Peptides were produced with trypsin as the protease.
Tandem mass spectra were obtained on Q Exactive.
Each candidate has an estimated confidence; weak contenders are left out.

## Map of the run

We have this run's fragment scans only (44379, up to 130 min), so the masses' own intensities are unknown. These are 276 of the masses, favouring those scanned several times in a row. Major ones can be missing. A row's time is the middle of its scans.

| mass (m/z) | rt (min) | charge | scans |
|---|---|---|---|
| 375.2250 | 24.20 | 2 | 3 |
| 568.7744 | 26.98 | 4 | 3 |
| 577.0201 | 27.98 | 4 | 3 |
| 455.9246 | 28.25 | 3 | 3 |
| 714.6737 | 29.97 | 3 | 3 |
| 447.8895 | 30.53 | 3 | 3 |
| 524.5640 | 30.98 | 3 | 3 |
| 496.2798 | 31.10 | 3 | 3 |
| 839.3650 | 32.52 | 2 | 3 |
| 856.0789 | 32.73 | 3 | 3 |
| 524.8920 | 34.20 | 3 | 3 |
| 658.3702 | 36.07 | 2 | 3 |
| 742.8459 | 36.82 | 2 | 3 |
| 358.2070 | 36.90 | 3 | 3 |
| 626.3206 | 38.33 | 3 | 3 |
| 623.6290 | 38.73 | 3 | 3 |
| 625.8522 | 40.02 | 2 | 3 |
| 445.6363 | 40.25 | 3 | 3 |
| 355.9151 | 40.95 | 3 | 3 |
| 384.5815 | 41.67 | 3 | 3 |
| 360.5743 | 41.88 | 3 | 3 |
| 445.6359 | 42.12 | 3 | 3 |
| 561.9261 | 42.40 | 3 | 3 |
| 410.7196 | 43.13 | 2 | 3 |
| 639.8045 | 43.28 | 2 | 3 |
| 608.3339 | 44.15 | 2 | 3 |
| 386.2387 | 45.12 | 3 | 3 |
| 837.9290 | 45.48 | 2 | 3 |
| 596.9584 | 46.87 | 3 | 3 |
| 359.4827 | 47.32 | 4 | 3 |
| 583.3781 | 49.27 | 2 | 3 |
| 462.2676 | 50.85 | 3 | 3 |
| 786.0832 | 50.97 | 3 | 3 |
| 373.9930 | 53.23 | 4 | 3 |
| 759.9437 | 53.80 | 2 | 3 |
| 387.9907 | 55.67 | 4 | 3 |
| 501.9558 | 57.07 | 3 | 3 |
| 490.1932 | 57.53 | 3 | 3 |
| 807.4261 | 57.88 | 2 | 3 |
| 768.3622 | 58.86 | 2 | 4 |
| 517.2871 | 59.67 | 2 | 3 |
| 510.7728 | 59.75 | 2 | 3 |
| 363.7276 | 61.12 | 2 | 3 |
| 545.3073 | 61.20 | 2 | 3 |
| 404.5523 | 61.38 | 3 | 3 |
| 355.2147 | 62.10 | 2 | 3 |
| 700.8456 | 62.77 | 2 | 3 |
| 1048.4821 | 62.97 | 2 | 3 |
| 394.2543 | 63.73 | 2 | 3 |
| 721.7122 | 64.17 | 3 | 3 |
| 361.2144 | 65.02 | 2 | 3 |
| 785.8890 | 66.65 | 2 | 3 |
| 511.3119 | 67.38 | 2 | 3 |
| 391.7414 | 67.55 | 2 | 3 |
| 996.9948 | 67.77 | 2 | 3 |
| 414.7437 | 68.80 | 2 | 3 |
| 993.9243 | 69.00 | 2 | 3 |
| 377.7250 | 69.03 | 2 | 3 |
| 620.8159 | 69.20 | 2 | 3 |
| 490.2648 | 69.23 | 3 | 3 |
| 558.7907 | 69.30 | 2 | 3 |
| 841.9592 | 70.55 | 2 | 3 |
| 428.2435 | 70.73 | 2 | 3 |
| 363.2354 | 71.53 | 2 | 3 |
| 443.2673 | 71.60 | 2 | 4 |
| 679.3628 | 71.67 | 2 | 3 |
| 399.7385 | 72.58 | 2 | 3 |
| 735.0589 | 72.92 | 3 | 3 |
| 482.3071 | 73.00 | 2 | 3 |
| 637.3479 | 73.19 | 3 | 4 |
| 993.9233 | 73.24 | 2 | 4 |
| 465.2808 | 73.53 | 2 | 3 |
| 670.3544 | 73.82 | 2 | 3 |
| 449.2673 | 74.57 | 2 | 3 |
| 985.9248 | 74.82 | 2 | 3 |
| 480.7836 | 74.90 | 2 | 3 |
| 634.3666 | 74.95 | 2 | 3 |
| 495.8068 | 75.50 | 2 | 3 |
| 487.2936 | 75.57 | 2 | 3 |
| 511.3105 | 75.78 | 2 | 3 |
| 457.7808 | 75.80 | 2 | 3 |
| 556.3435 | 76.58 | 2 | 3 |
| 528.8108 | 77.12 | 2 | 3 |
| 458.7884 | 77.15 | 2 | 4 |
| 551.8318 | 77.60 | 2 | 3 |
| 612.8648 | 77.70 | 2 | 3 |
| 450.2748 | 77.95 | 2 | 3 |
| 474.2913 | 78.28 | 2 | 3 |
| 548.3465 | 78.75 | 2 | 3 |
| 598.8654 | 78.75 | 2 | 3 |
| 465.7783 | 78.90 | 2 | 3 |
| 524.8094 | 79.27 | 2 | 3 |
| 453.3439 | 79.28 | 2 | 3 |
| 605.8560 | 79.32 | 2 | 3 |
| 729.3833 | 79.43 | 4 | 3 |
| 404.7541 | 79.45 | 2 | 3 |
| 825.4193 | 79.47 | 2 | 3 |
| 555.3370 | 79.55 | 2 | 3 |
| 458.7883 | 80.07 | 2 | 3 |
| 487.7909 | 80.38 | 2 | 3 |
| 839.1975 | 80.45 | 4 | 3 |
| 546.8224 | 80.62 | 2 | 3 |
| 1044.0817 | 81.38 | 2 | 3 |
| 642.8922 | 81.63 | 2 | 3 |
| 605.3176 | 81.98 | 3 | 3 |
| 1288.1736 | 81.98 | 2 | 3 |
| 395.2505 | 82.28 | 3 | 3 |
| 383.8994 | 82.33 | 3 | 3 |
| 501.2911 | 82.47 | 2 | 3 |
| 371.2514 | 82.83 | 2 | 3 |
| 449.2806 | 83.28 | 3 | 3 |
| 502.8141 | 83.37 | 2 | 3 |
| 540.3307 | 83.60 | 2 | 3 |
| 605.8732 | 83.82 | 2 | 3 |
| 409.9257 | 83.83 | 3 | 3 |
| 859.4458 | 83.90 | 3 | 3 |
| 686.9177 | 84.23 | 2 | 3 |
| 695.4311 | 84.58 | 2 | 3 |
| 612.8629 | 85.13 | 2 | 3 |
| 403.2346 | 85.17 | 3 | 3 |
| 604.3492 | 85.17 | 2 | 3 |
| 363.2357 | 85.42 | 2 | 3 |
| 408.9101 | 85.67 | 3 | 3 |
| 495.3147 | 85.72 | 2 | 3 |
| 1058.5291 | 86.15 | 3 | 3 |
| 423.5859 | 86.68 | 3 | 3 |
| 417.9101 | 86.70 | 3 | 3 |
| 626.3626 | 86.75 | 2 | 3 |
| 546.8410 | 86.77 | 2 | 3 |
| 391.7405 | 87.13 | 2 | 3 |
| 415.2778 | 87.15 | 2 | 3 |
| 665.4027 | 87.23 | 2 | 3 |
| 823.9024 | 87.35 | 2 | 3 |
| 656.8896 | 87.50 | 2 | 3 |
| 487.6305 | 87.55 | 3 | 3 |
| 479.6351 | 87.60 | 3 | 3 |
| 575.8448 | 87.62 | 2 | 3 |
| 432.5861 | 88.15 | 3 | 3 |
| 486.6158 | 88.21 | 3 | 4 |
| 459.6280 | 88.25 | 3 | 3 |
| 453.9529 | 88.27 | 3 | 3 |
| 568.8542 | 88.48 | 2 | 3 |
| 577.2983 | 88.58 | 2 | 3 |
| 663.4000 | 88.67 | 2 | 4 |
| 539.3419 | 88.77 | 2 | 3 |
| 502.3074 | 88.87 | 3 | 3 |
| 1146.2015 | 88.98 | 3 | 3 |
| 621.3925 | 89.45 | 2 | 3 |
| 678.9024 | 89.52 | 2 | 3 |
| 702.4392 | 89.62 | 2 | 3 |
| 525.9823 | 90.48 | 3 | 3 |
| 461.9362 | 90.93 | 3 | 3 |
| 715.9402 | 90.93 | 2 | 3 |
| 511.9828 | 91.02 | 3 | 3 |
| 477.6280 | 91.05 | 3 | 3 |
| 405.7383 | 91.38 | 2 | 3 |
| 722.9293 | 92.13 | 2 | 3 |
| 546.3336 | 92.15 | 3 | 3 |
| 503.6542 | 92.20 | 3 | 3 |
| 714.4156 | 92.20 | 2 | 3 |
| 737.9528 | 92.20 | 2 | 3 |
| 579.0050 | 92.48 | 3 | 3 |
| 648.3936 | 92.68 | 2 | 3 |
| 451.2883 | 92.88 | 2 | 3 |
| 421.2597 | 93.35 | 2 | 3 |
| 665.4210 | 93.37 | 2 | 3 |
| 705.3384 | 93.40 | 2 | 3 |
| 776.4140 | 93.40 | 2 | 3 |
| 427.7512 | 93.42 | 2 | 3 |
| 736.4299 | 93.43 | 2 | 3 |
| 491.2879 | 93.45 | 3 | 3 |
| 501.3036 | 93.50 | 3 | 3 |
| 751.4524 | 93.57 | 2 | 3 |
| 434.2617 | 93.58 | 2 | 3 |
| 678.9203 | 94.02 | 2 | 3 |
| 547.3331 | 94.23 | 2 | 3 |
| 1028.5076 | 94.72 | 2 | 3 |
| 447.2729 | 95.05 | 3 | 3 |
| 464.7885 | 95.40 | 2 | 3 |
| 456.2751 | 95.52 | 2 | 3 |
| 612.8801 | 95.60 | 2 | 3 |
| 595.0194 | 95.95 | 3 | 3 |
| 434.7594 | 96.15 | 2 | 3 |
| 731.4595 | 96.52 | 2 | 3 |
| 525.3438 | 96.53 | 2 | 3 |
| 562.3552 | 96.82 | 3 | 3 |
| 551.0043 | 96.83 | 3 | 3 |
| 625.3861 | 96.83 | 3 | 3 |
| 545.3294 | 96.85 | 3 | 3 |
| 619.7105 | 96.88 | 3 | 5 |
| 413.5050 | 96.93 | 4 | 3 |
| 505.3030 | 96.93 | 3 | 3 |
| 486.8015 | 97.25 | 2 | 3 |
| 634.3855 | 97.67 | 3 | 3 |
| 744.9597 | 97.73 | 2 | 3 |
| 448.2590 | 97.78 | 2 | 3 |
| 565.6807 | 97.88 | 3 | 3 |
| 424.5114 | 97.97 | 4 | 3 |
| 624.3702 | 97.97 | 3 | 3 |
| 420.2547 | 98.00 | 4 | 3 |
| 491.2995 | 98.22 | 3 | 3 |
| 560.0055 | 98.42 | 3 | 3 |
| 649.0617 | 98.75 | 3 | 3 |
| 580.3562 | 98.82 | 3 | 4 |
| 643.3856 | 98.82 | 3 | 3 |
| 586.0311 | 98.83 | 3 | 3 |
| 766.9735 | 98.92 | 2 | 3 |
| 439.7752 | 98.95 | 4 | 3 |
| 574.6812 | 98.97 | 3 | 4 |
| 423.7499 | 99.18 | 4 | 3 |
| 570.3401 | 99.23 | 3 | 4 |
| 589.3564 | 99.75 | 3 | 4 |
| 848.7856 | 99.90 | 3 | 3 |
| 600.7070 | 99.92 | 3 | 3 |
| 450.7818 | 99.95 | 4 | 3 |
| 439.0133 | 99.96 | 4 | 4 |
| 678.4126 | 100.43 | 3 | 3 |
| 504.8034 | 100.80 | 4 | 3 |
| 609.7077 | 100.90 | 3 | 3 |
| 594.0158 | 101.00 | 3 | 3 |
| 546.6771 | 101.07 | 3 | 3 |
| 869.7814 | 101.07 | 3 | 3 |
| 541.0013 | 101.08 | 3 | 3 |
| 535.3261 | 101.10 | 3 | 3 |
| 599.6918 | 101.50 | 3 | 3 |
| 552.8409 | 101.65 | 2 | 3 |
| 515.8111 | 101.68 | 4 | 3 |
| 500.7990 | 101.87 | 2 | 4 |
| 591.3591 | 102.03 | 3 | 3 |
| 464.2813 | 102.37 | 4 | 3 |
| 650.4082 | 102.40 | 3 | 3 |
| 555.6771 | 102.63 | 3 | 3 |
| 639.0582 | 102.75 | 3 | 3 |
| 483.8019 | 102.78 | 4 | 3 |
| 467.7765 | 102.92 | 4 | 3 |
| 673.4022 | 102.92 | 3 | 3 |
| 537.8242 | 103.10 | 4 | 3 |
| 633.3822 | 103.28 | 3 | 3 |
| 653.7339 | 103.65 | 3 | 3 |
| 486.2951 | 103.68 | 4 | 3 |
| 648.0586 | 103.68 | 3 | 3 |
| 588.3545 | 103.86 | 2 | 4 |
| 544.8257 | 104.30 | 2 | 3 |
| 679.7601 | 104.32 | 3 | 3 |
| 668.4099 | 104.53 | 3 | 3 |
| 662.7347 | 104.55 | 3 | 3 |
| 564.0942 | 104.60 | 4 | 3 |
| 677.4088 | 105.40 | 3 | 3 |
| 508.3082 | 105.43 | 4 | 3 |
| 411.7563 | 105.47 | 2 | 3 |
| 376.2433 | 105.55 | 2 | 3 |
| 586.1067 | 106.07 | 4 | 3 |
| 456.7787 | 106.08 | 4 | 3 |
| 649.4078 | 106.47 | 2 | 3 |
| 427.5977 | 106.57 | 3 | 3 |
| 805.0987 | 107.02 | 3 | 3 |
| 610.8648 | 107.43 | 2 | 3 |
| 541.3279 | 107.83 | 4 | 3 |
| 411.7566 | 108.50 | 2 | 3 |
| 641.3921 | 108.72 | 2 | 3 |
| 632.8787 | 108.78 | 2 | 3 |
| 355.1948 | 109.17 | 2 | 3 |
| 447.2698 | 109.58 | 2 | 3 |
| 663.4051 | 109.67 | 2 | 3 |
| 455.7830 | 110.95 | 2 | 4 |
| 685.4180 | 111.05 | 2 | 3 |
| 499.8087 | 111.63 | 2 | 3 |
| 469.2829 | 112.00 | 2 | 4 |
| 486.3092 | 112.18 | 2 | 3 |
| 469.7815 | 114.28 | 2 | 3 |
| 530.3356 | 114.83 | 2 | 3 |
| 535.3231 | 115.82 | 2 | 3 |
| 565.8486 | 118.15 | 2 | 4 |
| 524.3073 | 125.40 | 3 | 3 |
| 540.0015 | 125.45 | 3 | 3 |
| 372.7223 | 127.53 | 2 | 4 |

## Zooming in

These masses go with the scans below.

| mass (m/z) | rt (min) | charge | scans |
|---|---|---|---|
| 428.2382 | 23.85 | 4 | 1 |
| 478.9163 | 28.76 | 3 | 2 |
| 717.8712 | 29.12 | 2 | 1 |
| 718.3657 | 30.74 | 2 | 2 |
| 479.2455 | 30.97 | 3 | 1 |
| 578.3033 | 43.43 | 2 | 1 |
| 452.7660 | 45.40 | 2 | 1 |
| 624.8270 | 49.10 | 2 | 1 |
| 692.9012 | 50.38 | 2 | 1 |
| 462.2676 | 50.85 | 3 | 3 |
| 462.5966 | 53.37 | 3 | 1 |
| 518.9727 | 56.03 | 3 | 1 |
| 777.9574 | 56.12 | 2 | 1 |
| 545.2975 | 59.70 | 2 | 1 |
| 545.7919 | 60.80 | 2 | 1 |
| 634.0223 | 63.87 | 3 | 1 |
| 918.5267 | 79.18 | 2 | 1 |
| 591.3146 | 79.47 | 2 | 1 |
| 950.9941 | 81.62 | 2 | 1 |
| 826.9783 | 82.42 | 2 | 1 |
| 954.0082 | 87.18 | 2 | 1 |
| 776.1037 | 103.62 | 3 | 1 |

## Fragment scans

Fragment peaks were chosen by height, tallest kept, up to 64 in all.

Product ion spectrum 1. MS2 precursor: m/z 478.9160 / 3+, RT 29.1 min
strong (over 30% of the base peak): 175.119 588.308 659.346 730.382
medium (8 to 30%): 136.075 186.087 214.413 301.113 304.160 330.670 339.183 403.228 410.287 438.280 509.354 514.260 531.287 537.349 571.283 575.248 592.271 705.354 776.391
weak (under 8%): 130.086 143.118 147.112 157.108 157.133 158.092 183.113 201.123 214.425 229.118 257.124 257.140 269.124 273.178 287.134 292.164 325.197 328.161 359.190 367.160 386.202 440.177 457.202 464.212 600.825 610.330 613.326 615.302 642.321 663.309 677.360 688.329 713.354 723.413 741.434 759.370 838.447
Peak assignments:
136.075  imm(Y)
157.108  y1-H2O
158.092  y1-NH3
175.119  y1
186.087  GQ internal
201.123  VE-CO internal
229.118  VE internal
257.124  AGQ internal
257.140  y4-H2O^2
287.134  y2-NH3
292.164  b2
301.113  GDQ internal
304.160  y2
328.161  AAGQ internal
386.202  y3-NH3
403.228  y3
464.212  b4
514.260  y4-NH3
531.287  y4
571.283  y5-NH3
575.248  b5-NH3
588.308  y5
592.271  b5
642.321  y6-NH3
659.346  y6
677.360  a6
688.329  b6-NH3
705.354  b6
713.354  y7-NH3
730.382  y7
759.370  b7-NH3
776.391  b7
What it could be:
  YKGDQLAAGQVER, very high, 99%

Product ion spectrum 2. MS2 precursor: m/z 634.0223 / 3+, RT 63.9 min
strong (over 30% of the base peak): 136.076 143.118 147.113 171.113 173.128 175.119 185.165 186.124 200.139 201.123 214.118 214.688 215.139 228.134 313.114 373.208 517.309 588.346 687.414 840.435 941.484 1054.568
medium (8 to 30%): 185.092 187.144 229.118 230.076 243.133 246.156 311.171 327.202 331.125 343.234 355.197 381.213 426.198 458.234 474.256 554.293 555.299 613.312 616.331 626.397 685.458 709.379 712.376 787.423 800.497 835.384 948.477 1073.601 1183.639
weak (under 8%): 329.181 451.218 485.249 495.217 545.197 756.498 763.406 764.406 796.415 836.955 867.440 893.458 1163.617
Peak assignments:
175.119  y1
200.139  a2
228.134  b2
246.156  y2
327.202  b3
329.181  TVGA internal
373.208  VATT internal
381.213  b4-NH3
517.309  y5
588.346  y6
687.414  y7
787.423  y17^2
800.497  y8
1073.601  y11
1183.639  y13-H2O
What it could be:
  VQVATTVGAGDTLVAGTIAR, high, 90%

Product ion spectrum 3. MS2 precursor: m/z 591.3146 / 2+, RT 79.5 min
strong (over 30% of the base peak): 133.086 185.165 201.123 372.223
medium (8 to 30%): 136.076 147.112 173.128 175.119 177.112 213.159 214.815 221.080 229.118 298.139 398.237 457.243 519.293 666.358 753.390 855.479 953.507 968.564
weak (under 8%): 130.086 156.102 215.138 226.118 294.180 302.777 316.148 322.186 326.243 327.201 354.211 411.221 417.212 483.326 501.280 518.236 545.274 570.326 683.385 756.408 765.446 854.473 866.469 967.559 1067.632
Peak assignments:
130.086  y1-NH3
147.112  y1
201.123  a2
226.118  PGA internal
229.118  b2
298.139  b3-H2O
316.148  b3
354.211  y4-H2O
372.223  y4
411.221  b4-H2O
519.293  y5
666.358  y6
753.390  y7
866.469  y8
953.507  y9
What it could be:
  DISLSFFPGAK, very high, 99%

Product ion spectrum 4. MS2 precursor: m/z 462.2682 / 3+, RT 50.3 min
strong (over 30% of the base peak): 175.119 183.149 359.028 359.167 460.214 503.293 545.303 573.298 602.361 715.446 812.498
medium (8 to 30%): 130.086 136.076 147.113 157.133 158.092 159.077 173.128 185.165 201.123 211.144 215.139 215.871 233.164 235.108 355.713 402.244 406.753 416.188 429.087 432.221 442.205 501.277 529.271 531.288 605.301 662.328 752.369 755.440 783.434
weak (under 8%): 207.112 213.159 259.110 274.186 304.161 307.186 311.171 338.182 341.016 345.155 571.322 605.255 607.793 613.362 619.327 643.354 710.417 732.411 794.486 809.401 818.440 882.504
Peak assignments:
158.092  y1-NH3
173.128  VT-CO internal
175.119  y1
183.149  IP-CO internal
185.165  LV-CO internal
201.123  VT internal
211.144  IP internal
213.159  LV internal
215.139  TI internal
274.186  y2
359.167  b3
402.244  y3
406.753  y7^2
432.221  a4
442.205  b4-H2O
460.214  b4
503.293  y4
545.303  a5
573.298  b5
602.361  y5
715.446  y6
755.440  a7
783.434  b7
794.486  y7-H2O
812.498  y7
882.504  b8
What it could be:
  RSDTIPLVTQVR, very high, 99%

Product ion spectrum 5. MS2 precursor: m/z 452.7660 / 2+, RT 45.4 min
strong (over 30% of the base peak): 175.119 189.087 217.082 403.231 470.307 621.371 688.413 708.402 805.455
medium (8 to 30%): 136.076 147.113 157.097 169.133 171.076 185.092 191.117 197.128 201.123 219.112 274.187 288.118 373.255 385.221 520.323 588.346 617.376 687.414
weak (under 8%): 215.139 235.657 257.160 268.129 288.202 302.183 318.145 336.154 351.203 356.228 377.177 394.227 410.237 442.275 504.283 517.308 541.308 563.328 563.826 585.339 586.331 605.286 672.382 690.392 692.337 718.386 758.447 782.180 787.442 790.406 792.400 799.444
Peak assignments:
157.097  PS-CO internal
169.133  a2
171.076  ST-H2O internal
175.119  y1
185.092  PS internal
189.087  ST internal
197.128  b2
257.160  y2-NH3
274.187  y2
302.183  y5-H2O^2
318.145  STF-H2O internal
336.154  STF internal
356.228  y3-NH3
373.255  y3
394.227  y7-H2O^2
403.231  y7^2
520.323  y4
621.371  y5
690.392  y6-H2O
708.402  y6
787.442  y7-H2O
805.455  y7
What it could be:
  VPSTFVVR, very high, 99%

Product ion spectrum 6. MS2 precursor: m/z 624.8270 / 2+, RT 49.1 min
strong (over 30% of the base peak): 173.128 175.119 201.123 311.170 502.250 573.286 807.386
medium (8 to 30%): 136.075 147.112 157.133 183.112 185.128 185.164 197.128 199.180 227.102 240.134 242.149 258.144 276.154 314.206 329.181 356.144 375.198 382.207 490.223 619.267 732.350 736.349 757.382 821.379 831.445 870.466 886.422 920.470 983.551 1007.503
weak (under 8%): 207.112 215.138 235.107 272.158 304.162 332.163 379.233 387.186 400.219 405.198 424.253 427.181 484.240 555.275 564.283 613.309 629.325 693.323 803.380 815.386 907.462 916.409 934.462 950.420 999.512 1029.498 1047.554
Peak assignments:
136.075  imm(Y)
147.112  y1
157.133  AI-CO internal
173.128  IS-CO internal
183.112  IS-H2O internal
185.128  AI internal
201.123  IS internal
207.112  AY-CO internal
227.102  PE internal
235.107  AY internal
242.149  b3
258.144  y2-H2O
272.158  AIS internal
276.154  y2
311.170  b4-H2O
314.206  ISI internal
329.181  b4
332.163  YAP internal
356.144  PEE internal
387.186  y3-H2O
405.198  y3
424.253  b5-H2O
427.181  APEE internal
484.240  y4-H2O
502.250  y4
555.275  y5-H2O
573.286  y5
736.349  y6
807.386  y7
920.470  y8
1007.503  y9
What it could be:
  GAISIAYAPEEK, very high, 99%

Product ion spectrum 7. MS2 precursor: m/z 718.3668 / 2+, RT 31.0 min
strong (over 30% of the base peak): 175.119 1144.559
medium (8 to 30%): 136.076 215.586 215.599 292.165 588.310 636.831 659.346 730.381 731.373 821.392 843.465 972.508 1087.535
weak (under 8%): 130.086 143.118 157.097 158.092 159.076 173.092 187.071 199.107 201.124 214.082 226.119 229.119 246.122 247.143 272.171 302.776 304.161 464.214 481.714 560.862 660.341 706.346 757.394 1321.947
Compared with scan 1, the neutral mass is about 0.99 Da heavier. Recurring here: scan 1's b2, b4, y1, y2, y5, y6 and y7. Shifted by that mass: scan 1's b6 to 706.346.
Peak assignments:
136.076  imm(Y)
158.092  y1-NH3
175.119  y1
201.124  VE-CO internal
229.119  VE internal
292.165  b2
304.161  y2
464.214  b4
588.310  y5
636.831  y12^2
659.346  y6
706.346  b6
730.381  y7
843.465  y8
972.508  y9
1087.535  y10
1144.559  y11
What it could be:
  YKGDQ(deam)LAAGQVER, very high, 99%

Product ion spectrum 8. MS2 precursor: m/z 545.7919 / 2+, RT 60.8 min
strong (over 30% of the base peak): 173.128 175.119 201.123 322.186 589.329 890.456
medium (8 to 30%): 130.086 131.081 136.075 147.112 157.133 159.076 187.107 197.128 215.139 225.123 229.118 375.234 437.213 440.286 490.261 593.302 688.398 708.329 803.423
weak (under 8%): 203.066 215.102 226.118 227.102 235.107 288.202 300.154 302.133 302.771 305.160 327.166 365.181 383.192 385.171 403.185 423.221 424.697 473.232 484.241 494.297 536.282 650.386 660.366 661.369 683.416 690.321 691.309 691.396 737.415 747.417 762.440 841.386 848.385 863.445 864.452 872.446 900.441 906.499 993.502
Peak assignments:
173.128  a2
175.119  y1
187.107  DV-CO internal
201.123  b2
203.066  SD internal
215.102  DV internal
288.202  y2
302.133  SDV internal
375.234  y3
385.171  b4-H2O
403.185  b4
473.232  y4-NH3
484.241  b5-H2O
490.261  y4
589.329  y5
688.398  y6
803.423  y7
872.446  y8-H2O
890.456  y8
What it could be:
  SLSDVVN(deam)SIR, very high, 99%

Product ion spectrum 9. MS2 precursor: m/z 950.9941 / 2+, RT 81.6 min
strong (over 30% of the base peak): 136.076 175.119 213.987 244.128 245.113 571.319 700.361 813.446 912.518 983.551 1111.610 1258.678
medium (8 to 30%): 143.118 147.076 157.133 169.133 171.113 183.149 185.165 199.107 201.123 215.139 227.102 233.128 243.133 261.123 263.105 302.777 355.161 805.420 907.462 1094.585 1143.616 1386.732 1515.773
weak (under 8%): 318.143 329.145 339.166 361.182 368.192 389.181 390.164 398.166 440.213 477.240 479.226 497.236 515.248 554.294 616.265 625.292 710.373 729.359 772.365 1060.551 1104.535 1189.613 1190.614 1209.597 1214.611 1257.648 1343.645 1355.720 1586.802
Peak assignments:
143.118  a2
171.113  b2
175.119  y1
199.107  EP-CO internal
215.139  LE-CO internal
227.102  EP internal
243.133  LE internal
329.145  AEQ internal
361.182  y3
368.192  b5-H2O
497.236  b6-H2O
515.248  b6
554.294  y5-NH3
571.319  y5
625.292  b7-H2O
700.361  y6
772.365  b8-H2O
813.446  y7
912.518  y8
983.551  y9
1094.585  y10-NH3
1111.610  y10
1258.678  y11
1386.732  y12
1515.773  y13
1586.802  y14
What it could be:
  GLGSAEQFQAVLEPLADR, very high, 99%

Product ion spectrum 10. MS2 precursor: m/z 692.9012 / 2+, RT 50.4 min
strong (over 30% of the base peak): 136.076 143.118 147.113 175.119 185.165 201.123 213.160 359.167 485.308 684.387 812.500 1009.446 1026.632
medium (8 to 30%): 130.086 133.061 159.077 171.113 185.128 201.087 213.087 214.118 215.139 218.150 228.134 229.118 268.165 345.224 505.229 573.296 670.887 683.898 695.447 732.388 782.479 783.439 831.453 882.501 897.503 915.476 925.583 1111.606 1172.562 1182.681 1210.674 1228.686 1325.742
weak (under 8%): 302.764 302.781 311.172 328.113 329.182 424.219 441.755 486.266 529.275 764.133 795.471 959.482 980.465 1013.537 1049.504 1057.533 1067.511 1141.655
Same neutral mass as scan 4, in a different charge state and at about the same time. Shared peaks include that scan's b3, b5, b7, b8, y1 and y7.
Peak assignments:
175.119  y1
311.172  VTQ-H2O internal
329.182  VTQ internal
359.167  b3
441.755  b8^2
486.266  y4-NH3
573.296  b5
683.898  parent-H2O^2
684.387  parent-NH3^2
783.439  b7
795.471  y7-NH3
812.500  y7
882.501  b8
925.583  y8
1026.632  y9
1111.606  b10
1141.655  y10
1182.681  a11
1210.674  b11
1228.686  y11
What it could be:
  RSDTIPLVTQVR, very high, 99%

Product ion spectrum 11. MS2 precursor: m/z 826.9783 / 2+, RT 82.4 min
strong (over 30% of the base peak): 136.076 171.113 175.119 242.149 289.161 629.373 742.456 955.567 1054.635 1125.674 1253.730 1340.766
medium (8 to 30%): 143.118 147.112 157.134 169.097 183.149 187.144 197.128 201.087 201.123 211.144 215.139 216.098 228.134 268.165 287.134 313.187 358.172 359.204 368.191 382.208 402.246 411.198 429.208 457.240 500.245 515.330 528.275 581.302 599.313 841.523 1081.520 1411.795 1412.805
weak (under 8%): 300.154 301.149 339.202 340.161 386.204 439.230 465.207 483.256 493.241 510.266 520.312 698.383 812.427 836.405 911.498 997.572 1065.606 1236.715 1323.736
Peak assignments:
143.118  a2
171.113  b2
175.119  y1
216.098  SQ internal
228.134  IN internal
242.149  b3
287.134  ASQ internal
289.161  y3
301.149  AAAS internal
313.187  b4
358.172  AASQ internal
382.208  b5-H2O
386.204  SQAV internal
402.246  y4
510.266  b6-H2O
515.330  y5
528.275  b6
581.302  b7-H2O
599.313  b7
629.373  y6
698.383  b8
742.456  y7
812.427  b9
841.523  y8
911.498  b10
955.567  y9
1054.635  y10
1125.674  y11
1236.715  y12-NH3
1253.730  y12
1323.736  y13-NH3
1340.766  y13
1411.795  y14
1412.805  y14 iso1
What it could be:
  VAAASQAVNVINLLGGR, very high, 99%

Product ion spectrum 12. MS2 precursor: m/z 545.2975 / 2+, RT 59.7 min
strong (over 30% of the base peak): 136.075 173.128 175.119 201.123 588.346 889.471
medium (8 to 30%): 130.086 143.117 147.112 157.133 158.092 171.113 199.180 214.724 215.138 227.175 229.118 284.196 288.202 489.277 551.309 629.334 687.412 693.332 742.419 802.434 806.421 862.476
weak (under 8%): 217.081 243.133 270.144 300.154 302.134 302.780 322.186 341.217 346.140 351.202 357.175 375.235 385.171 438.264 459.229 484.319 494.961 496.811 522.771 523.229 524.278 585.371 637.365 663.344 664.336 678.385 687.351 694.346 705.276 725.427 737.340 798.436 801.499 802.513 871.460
Compared with scan 8, this peptide measures about 0.99 Da lighter. The peaks in common include scan 8's b2, y1, y2 and y3. Moved by the same mass: that scan's y4 to 489.277, y5 to 588.346, y6 to 687.412, y7 to 802.434, y8 to 889.471.
Peak assignments:
158.092  y1-NH3
173.128  a2
175.119  y1
201.123  b2
270.144  b3-H2O
288.202  y2
302.134  SDV internal
375.235  y3
385.171  b4-H2O
489.277  y4
588.346  y5
687.412  y6
802.434  y7
871.460  y8-H2O
889.471  y8
What it could be:
  SLSDVVNSIR, very high, 99%

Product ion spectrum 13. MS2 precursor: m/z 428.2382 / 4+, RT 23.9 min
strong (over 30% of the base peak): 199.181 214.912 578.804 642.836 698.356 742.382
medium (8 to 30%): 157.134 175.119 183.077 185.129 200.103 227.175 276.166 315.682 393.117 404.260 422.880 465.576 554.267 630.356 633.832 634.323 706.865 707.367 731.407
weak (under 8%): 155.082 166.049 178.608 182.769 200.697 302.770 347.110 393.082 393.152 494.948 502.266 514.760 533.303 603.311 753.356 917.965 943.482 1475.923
Peak assignments:
157.134  LA-CO internal
185.129  LA internal
199.181  a2
200.103  AQ internal
227.175  b2
315.682  y5^2
404.260  y3
533.303  y4
578.804  y10^2
630.356  y5
633.832  y11-H2O^2
634.323  y11-NH3^2
642.836  y11^2
698.356  y12-NH3^2
706.865  y12^2
707.367  y12^2 iso1
731.407  y6
742.382  y13^2
943.482  y8
What it could be:
  ILAQQGRPDTPETRK, very high, 99%

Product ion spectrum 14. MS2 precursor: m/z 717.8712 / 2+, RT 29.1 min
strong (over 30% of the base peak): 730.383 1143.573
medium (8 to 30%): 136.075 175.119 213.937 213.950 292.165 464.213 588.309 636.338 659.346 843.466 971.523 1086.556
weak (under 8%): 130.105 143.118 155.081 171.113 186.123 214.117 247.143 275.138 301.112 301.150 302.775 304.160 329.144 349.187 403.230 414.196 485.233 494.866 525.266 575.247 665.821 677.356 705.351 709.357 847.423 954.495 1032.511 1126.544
The same neutral mass as scan 1, in a different charge state and at about the same time. Shared peaks include that scan's b4, b6, y1, y2, y3, y5, y6 and y7.
Peak assignments:
136.075  imm(Y)
175.119  y1
186.123  KG internal
275.138  b2-NH3
292.165  b2
301.112  GDQ internal
301.150  KGD internal
304.160  y2
349.187  b3
403.230  y3
414.196  GDQL internal
464.213  b4
575.247  b5-NH3
588.309  y5
636.338  y12^2
659.346  y6
677.356  a6
705.351  b6
709.357  parent-NH3^2
730.383  y7
843.466  y8
847.423  b8
954.495  y9-NH3
971.523  y9
1032.511  b10
1086.556  y10
1126.544  y11-NH3
1143.573  y11
What it could be:
  YKGDQLAAGQVER, very high, 99%

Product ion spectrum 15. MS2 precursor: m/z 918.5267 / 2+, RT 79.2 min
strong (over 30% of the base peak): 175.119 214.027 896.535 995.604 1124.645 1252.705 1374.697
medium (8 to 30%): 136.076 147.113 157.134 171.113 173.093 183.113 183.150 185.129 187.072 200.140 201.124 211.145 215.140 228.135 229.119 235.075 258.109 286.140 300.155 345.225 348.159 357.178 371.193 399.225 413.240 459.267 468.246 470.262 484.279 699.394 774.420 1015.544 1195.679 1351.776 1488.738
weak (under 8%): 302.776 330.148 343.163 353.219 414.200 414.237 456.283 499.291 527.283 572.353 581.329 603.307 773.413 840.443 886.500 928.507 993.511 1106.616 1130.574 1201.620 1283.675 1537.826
Peak assignments:
157.134  a2
171.113  AV internal
175.119  y1
185.129  b2
187.072  DA internal
200.140  VQ-CO internal
201.124  ID-CO internal
228.135  VQ internal
229.119  ID internal
258.109  GAE internal
286.140  DAV internal
300.155  IDA internal
343.163  DAVG internal
345.225  y3
357.178  VGAE internal
399.225  IDAV internal
413.240  b4
456.283  a5
459.267  y5
484.279  b5
572.353  y6
840.443  b9
896.535  y9
995.604  y10
1124.645  y11
1195.679  y12
1252.705  y13
1351.776  y14
1537.826  y16
What it could be:
  AIIDAVGAEVPVQLGGGIR selected as M+1, very high, 99%

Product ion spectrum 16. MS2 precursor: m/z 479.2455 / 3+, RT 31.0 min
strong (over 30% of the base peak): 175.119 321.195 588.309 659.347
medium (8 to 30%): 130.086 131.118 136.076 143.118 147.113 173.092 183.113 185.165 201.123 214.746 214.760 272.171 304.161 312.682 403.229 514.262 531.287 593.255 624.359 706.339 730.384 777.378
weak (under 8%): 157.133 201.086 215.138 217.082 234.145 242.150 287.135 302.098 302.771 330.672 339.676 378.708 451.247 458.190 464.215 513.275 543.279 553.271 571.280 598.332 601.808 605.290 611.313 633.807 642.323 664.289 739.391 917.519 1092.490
The same neutral mass as scan 7, at another charge and at about the same time. Shared peaks include scan 7's b4, b6, y1, y2, y5, y6 and y7.
Peak assignments:
136.076  imm(Y)
175.119  y1
287.135  y2-NH3
302.098  GDQ(deam) internal
304.161  y2
321.195  a3
403.229  y3
464.215  b4
513.275  y4-H2O
514.262  y4-NH3
531.287  y4
571.280  y5-NH3
588.309  y5
593.255  b5
642.323  y6-NH3
659.347  y6
706.339  b6
730.384  y7
777.378  b7
What it could be:
  YKGDQ(deam)LAAGQVER, very high, 99%

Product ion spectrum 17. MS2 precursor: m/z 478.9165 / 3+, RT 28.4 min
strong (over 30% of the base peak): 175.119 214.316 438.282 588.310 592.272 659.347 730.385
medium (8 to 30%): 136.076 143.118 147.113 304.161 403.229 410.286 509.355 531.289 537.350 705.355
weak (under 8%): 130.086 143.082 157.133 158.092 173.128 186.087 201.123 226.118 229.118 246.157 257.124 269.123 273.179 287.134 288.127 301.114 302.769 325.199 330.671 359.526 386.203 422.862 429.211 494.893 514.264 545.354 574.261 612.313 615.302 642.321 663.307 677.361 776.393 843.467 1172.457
Same neutral mass as scan 14, at another charge. Recurring here: that scan's b6, y1, y2, y3, y5, y6, y7 and y8.
Peak assignments:
136.076  imm(Y)
143.082  AA internal
158.092  y1-NH3
175.119  y1
186.087  GQ internal
201.123  VE-CO internal
229.118  VE internal
257.124  AGQ internal
287.134  y2-NH3
288.127  b5-NH3^2
301.114  GDQ internal
304.161  y2
386.203  y3-NH3
403.229  y3
429.211  KGDQ internal
514.264  y4-NH3
531.289  y4
574.261  b5-H2O
588.310  y5
592.272  b5
642.321  y6-NH3
659.347  y6
677.361  a6
705.355  b6
730.385  y7
776.393  b7
843.467  y8
What it could be:
  YKGDQLAAGQVER, very high, 99%

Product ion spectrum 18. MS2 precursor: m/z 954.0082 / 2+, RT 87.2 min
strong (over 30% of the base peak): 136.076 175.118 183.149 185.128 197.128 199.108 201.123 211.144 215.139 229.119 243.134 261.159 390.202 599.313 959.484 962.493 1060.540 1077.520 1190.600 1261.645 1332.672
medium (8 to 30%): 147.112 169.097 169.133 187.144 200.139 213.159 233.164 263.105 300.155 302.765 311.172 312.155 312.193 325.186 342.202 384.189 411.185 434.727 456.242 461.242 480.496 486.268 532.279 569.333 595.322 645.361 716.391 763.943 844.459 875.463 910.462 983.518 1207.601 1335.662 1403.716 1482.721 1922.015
Peak assignments:
175.118  y1
187.144  a2
197.128  b2-H2O
215.139  b2
312.193  b3
461.242  y5
486.268  PIFQ internal
532.279  y6
844.459  y10
959.484  y11
1060.540  y12
1190.600  y13-NH3
1207.601  y13
1335.662  y14
1482.721  y15
What it could be:
  TLPIFQFTN(deam)AAAVATGAGR, very high, 99%

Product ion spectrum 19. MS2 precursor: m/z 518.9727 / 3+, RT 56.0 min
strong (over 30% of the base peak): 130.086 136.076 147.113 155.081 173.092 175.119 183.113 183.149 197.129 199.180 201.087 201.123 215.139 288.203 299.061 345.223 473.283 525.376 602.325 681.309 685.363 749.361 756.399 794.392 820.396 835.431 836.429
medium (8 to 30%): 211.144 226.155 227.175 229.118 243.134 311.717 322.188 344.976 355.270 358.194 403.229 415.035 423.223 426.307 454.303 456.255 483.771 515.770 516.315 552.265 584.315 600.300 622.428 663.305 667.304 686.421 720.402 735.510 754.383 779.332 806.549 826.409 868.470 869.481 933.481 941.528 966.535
Peak assignments:
175.119  y1
211.144  b2-NH3
288.203  y2
311.717  b6^2
345.223  y3
355.270  KLI internal
426.307  KLIA internal
456.255  y4-NH3
473.283  y4
483.771  y9-CH4SO^2
515.770  y9^2
525.376  b5
584.315  y5-H2O
602.325  y5
622.428  b6
685.363  y6-CH4SO
735.510  b7
749.361  y6
756.399  y7-CH4SO
806.549  b8
820.396  y7
869.481  y8-CH4SO
933.481  y8
966.535  y9-CH4SO
What it could be:
  VKLIAPIAM(ox)EQGLR, very high, 99%

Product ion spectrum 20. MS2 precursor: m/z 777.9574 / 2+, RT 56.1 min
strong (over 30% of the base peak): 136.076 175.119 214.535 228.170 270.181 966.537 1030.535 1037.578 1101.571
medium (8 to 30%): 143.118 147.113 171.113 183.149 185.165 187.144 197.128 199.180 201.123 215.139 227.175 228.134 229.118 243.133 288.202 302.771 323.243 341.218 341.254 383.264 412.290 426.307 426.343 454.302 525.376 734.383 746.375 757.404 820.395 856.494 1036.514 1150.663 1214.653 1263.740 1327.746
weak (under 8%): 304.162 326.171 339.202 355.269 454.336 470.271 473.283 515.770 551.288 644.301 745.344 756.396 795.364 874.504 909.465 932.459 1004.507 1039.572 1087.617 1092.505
The same neutral mass as scan 19, at another charge and at about the same time. Recurring here: scan 19's b5, y1, y2, y4, y7 and y9^2.
Peak assignments:
175.119  y1
228.170  b2
288.202  y2
323.243  b3-H2O
341.254  b3
355.269  KLI internal
426.307  KLIA internal
426.343  a4
454.336  b4
473.283  y4
515.770  y9^2
525.376  b5
551.288  y10^2
756.396  y7-CH4SO
820.395  y7
966.537  y9-CH4SO
1030.535  y9
1037.578  y10-CH4SO
1101.571  y10
1150.663  y11-CH4SO
1214.653  y11
1263.740  y12-CH4SO
1327.746  y12
What it could be:
  VKLIAPIAM(ox)EQGLR, very high, 99%

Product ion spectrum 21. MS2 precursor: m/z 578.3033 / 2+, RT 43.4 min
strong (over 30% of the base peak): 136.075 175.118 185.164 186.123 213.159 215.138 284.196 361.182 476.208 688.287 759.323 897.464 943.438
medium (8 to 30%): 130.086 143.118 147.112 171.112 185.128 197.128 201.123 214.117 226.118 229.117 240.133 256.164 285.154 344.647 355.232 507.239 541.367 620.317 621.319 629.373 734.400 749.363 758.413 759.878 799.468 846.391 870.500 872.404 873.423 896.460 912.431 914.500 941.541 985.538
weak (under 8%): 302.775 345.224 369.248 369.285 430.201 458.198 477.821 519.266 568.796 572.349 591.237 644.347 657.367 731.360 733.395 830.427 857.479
Peak assignments:
175.118  y1
185.164  a2
213.159  b2
256.164  ALA internal
284.196  b3
344.647  y6^2
361.182  y3
369.248  LALA internal
458.198  y4-H2O
476.208  y4
591.237  y5
688.287  y6
759.323  y7
872.404  y8
943.438  y9
What it could be:
  VLALAPDN(deam)GER, very high, 99%

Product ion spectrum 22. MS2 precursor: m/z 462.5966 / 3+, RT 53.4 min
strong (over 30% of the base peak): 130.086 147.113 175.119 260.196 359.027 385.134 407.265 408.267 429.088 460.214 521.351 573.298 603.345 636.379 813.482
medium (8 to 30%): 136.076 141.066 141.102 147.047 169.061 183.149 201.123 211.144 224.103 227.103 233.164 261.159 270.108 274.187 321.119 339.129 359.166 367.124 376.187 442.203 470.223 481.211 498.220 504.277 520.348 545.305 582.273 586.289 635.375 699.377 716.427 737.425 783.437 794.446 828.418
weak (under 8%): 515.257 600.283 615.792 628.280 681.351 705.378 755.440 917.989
Against scan 10, this peptide measures about 0.98 Da heavier. Shared peaks include scan 10's b3, b5, b7 and y1. Shifted by that mass: that scan's y7 to 813.482.
Peak assignments:
175.119  y1
274.187  y2
359.166  b3
442.203  b4-H2O
460.214  b4
504.277  y4
545.305  a5
573.298  b5
603.345  y5
716.427  y6
755.440  a7
783.437  b7
813.482  y7
What it could be:
  RSDTIPLVTQ(deam)VR, very high, 98%

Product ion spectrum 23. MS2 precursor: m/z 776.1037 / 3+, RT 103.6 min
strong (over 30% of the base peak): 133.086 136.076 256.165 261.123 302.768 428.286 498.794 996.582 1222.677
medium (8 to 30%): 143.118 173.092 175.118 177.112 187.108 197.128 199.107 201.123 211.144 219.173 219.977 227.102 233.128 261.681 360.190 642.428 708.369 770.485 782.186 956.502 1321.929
Peak assignments:
136.076  imm(Y)
173.092  TA internal
175.118  y1
199.107  PE-CO internal
201.123  VT internal
211.144  IP internal
227.102  PE internal
233.128  PY-CO internal
256.165  b3
261.123  PY internal
360.190  PYV internal
498.794  y9^2
642.428  y6
770.485  y7
996.582  y9
1222.677  y11
What it could be:
  AALIPYVTAGFPEPEQALAVLR, high, 90%

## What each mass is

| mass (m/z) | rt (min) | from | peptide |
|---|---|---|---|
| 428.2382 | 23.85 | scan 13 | ILAQQGRPDTPETRK |
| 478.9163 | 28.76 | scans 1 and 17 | YKGDQLAAGQVER |
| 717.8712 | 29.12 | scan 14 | YKGDQLAAGQVER |
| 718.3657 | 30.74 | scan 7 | YKGDQ(deam)LAAGQVER |
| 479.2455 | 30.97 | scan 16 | YKGDQ(deam)LAAGQVER |
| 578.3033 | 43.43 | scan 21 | VLALAPDN(deam)GER |
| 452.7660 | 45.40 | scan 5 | VPSTFVVR |
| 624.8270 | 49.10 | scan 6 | GAISIAYAPEEK |
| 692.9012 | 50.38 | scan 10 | RSDTIPLVTQVR |
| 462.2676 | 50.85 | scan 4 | RSDTIPLVTQVR |
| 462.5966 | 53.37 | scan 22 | RSDTIPLVTQ(deam)VR |
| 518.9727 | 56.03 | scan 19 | VKLIAPIAM(ox)EQGLR |
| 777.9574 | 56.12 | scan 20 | VKLIAPIAM(ox)EQGLR |
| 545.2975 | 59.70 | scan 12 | SLSDVVNSIR |
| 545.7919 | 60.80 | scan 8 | SLSDVVN(deam)SIR |
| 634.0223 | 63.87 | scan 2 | VQVATTVGAGDTLVAGTIAR |
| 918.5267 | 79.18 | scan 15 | AIIDAVGAEVPVQLGGGIR selected as M+1 |
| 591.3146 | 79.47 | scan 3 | DISLSFFPGAK |
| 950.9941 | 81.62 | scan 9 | GLGSAEQFQAVLEPLADR |
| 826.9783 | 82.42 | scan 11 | VAAASQAVNVINLLGGR |
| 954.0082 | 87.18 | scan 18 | TLPIFQFTN(deam)AAAVATGAGR |
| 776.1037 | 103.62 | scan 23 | AALIPYVTAGFPEPEQALAVLR |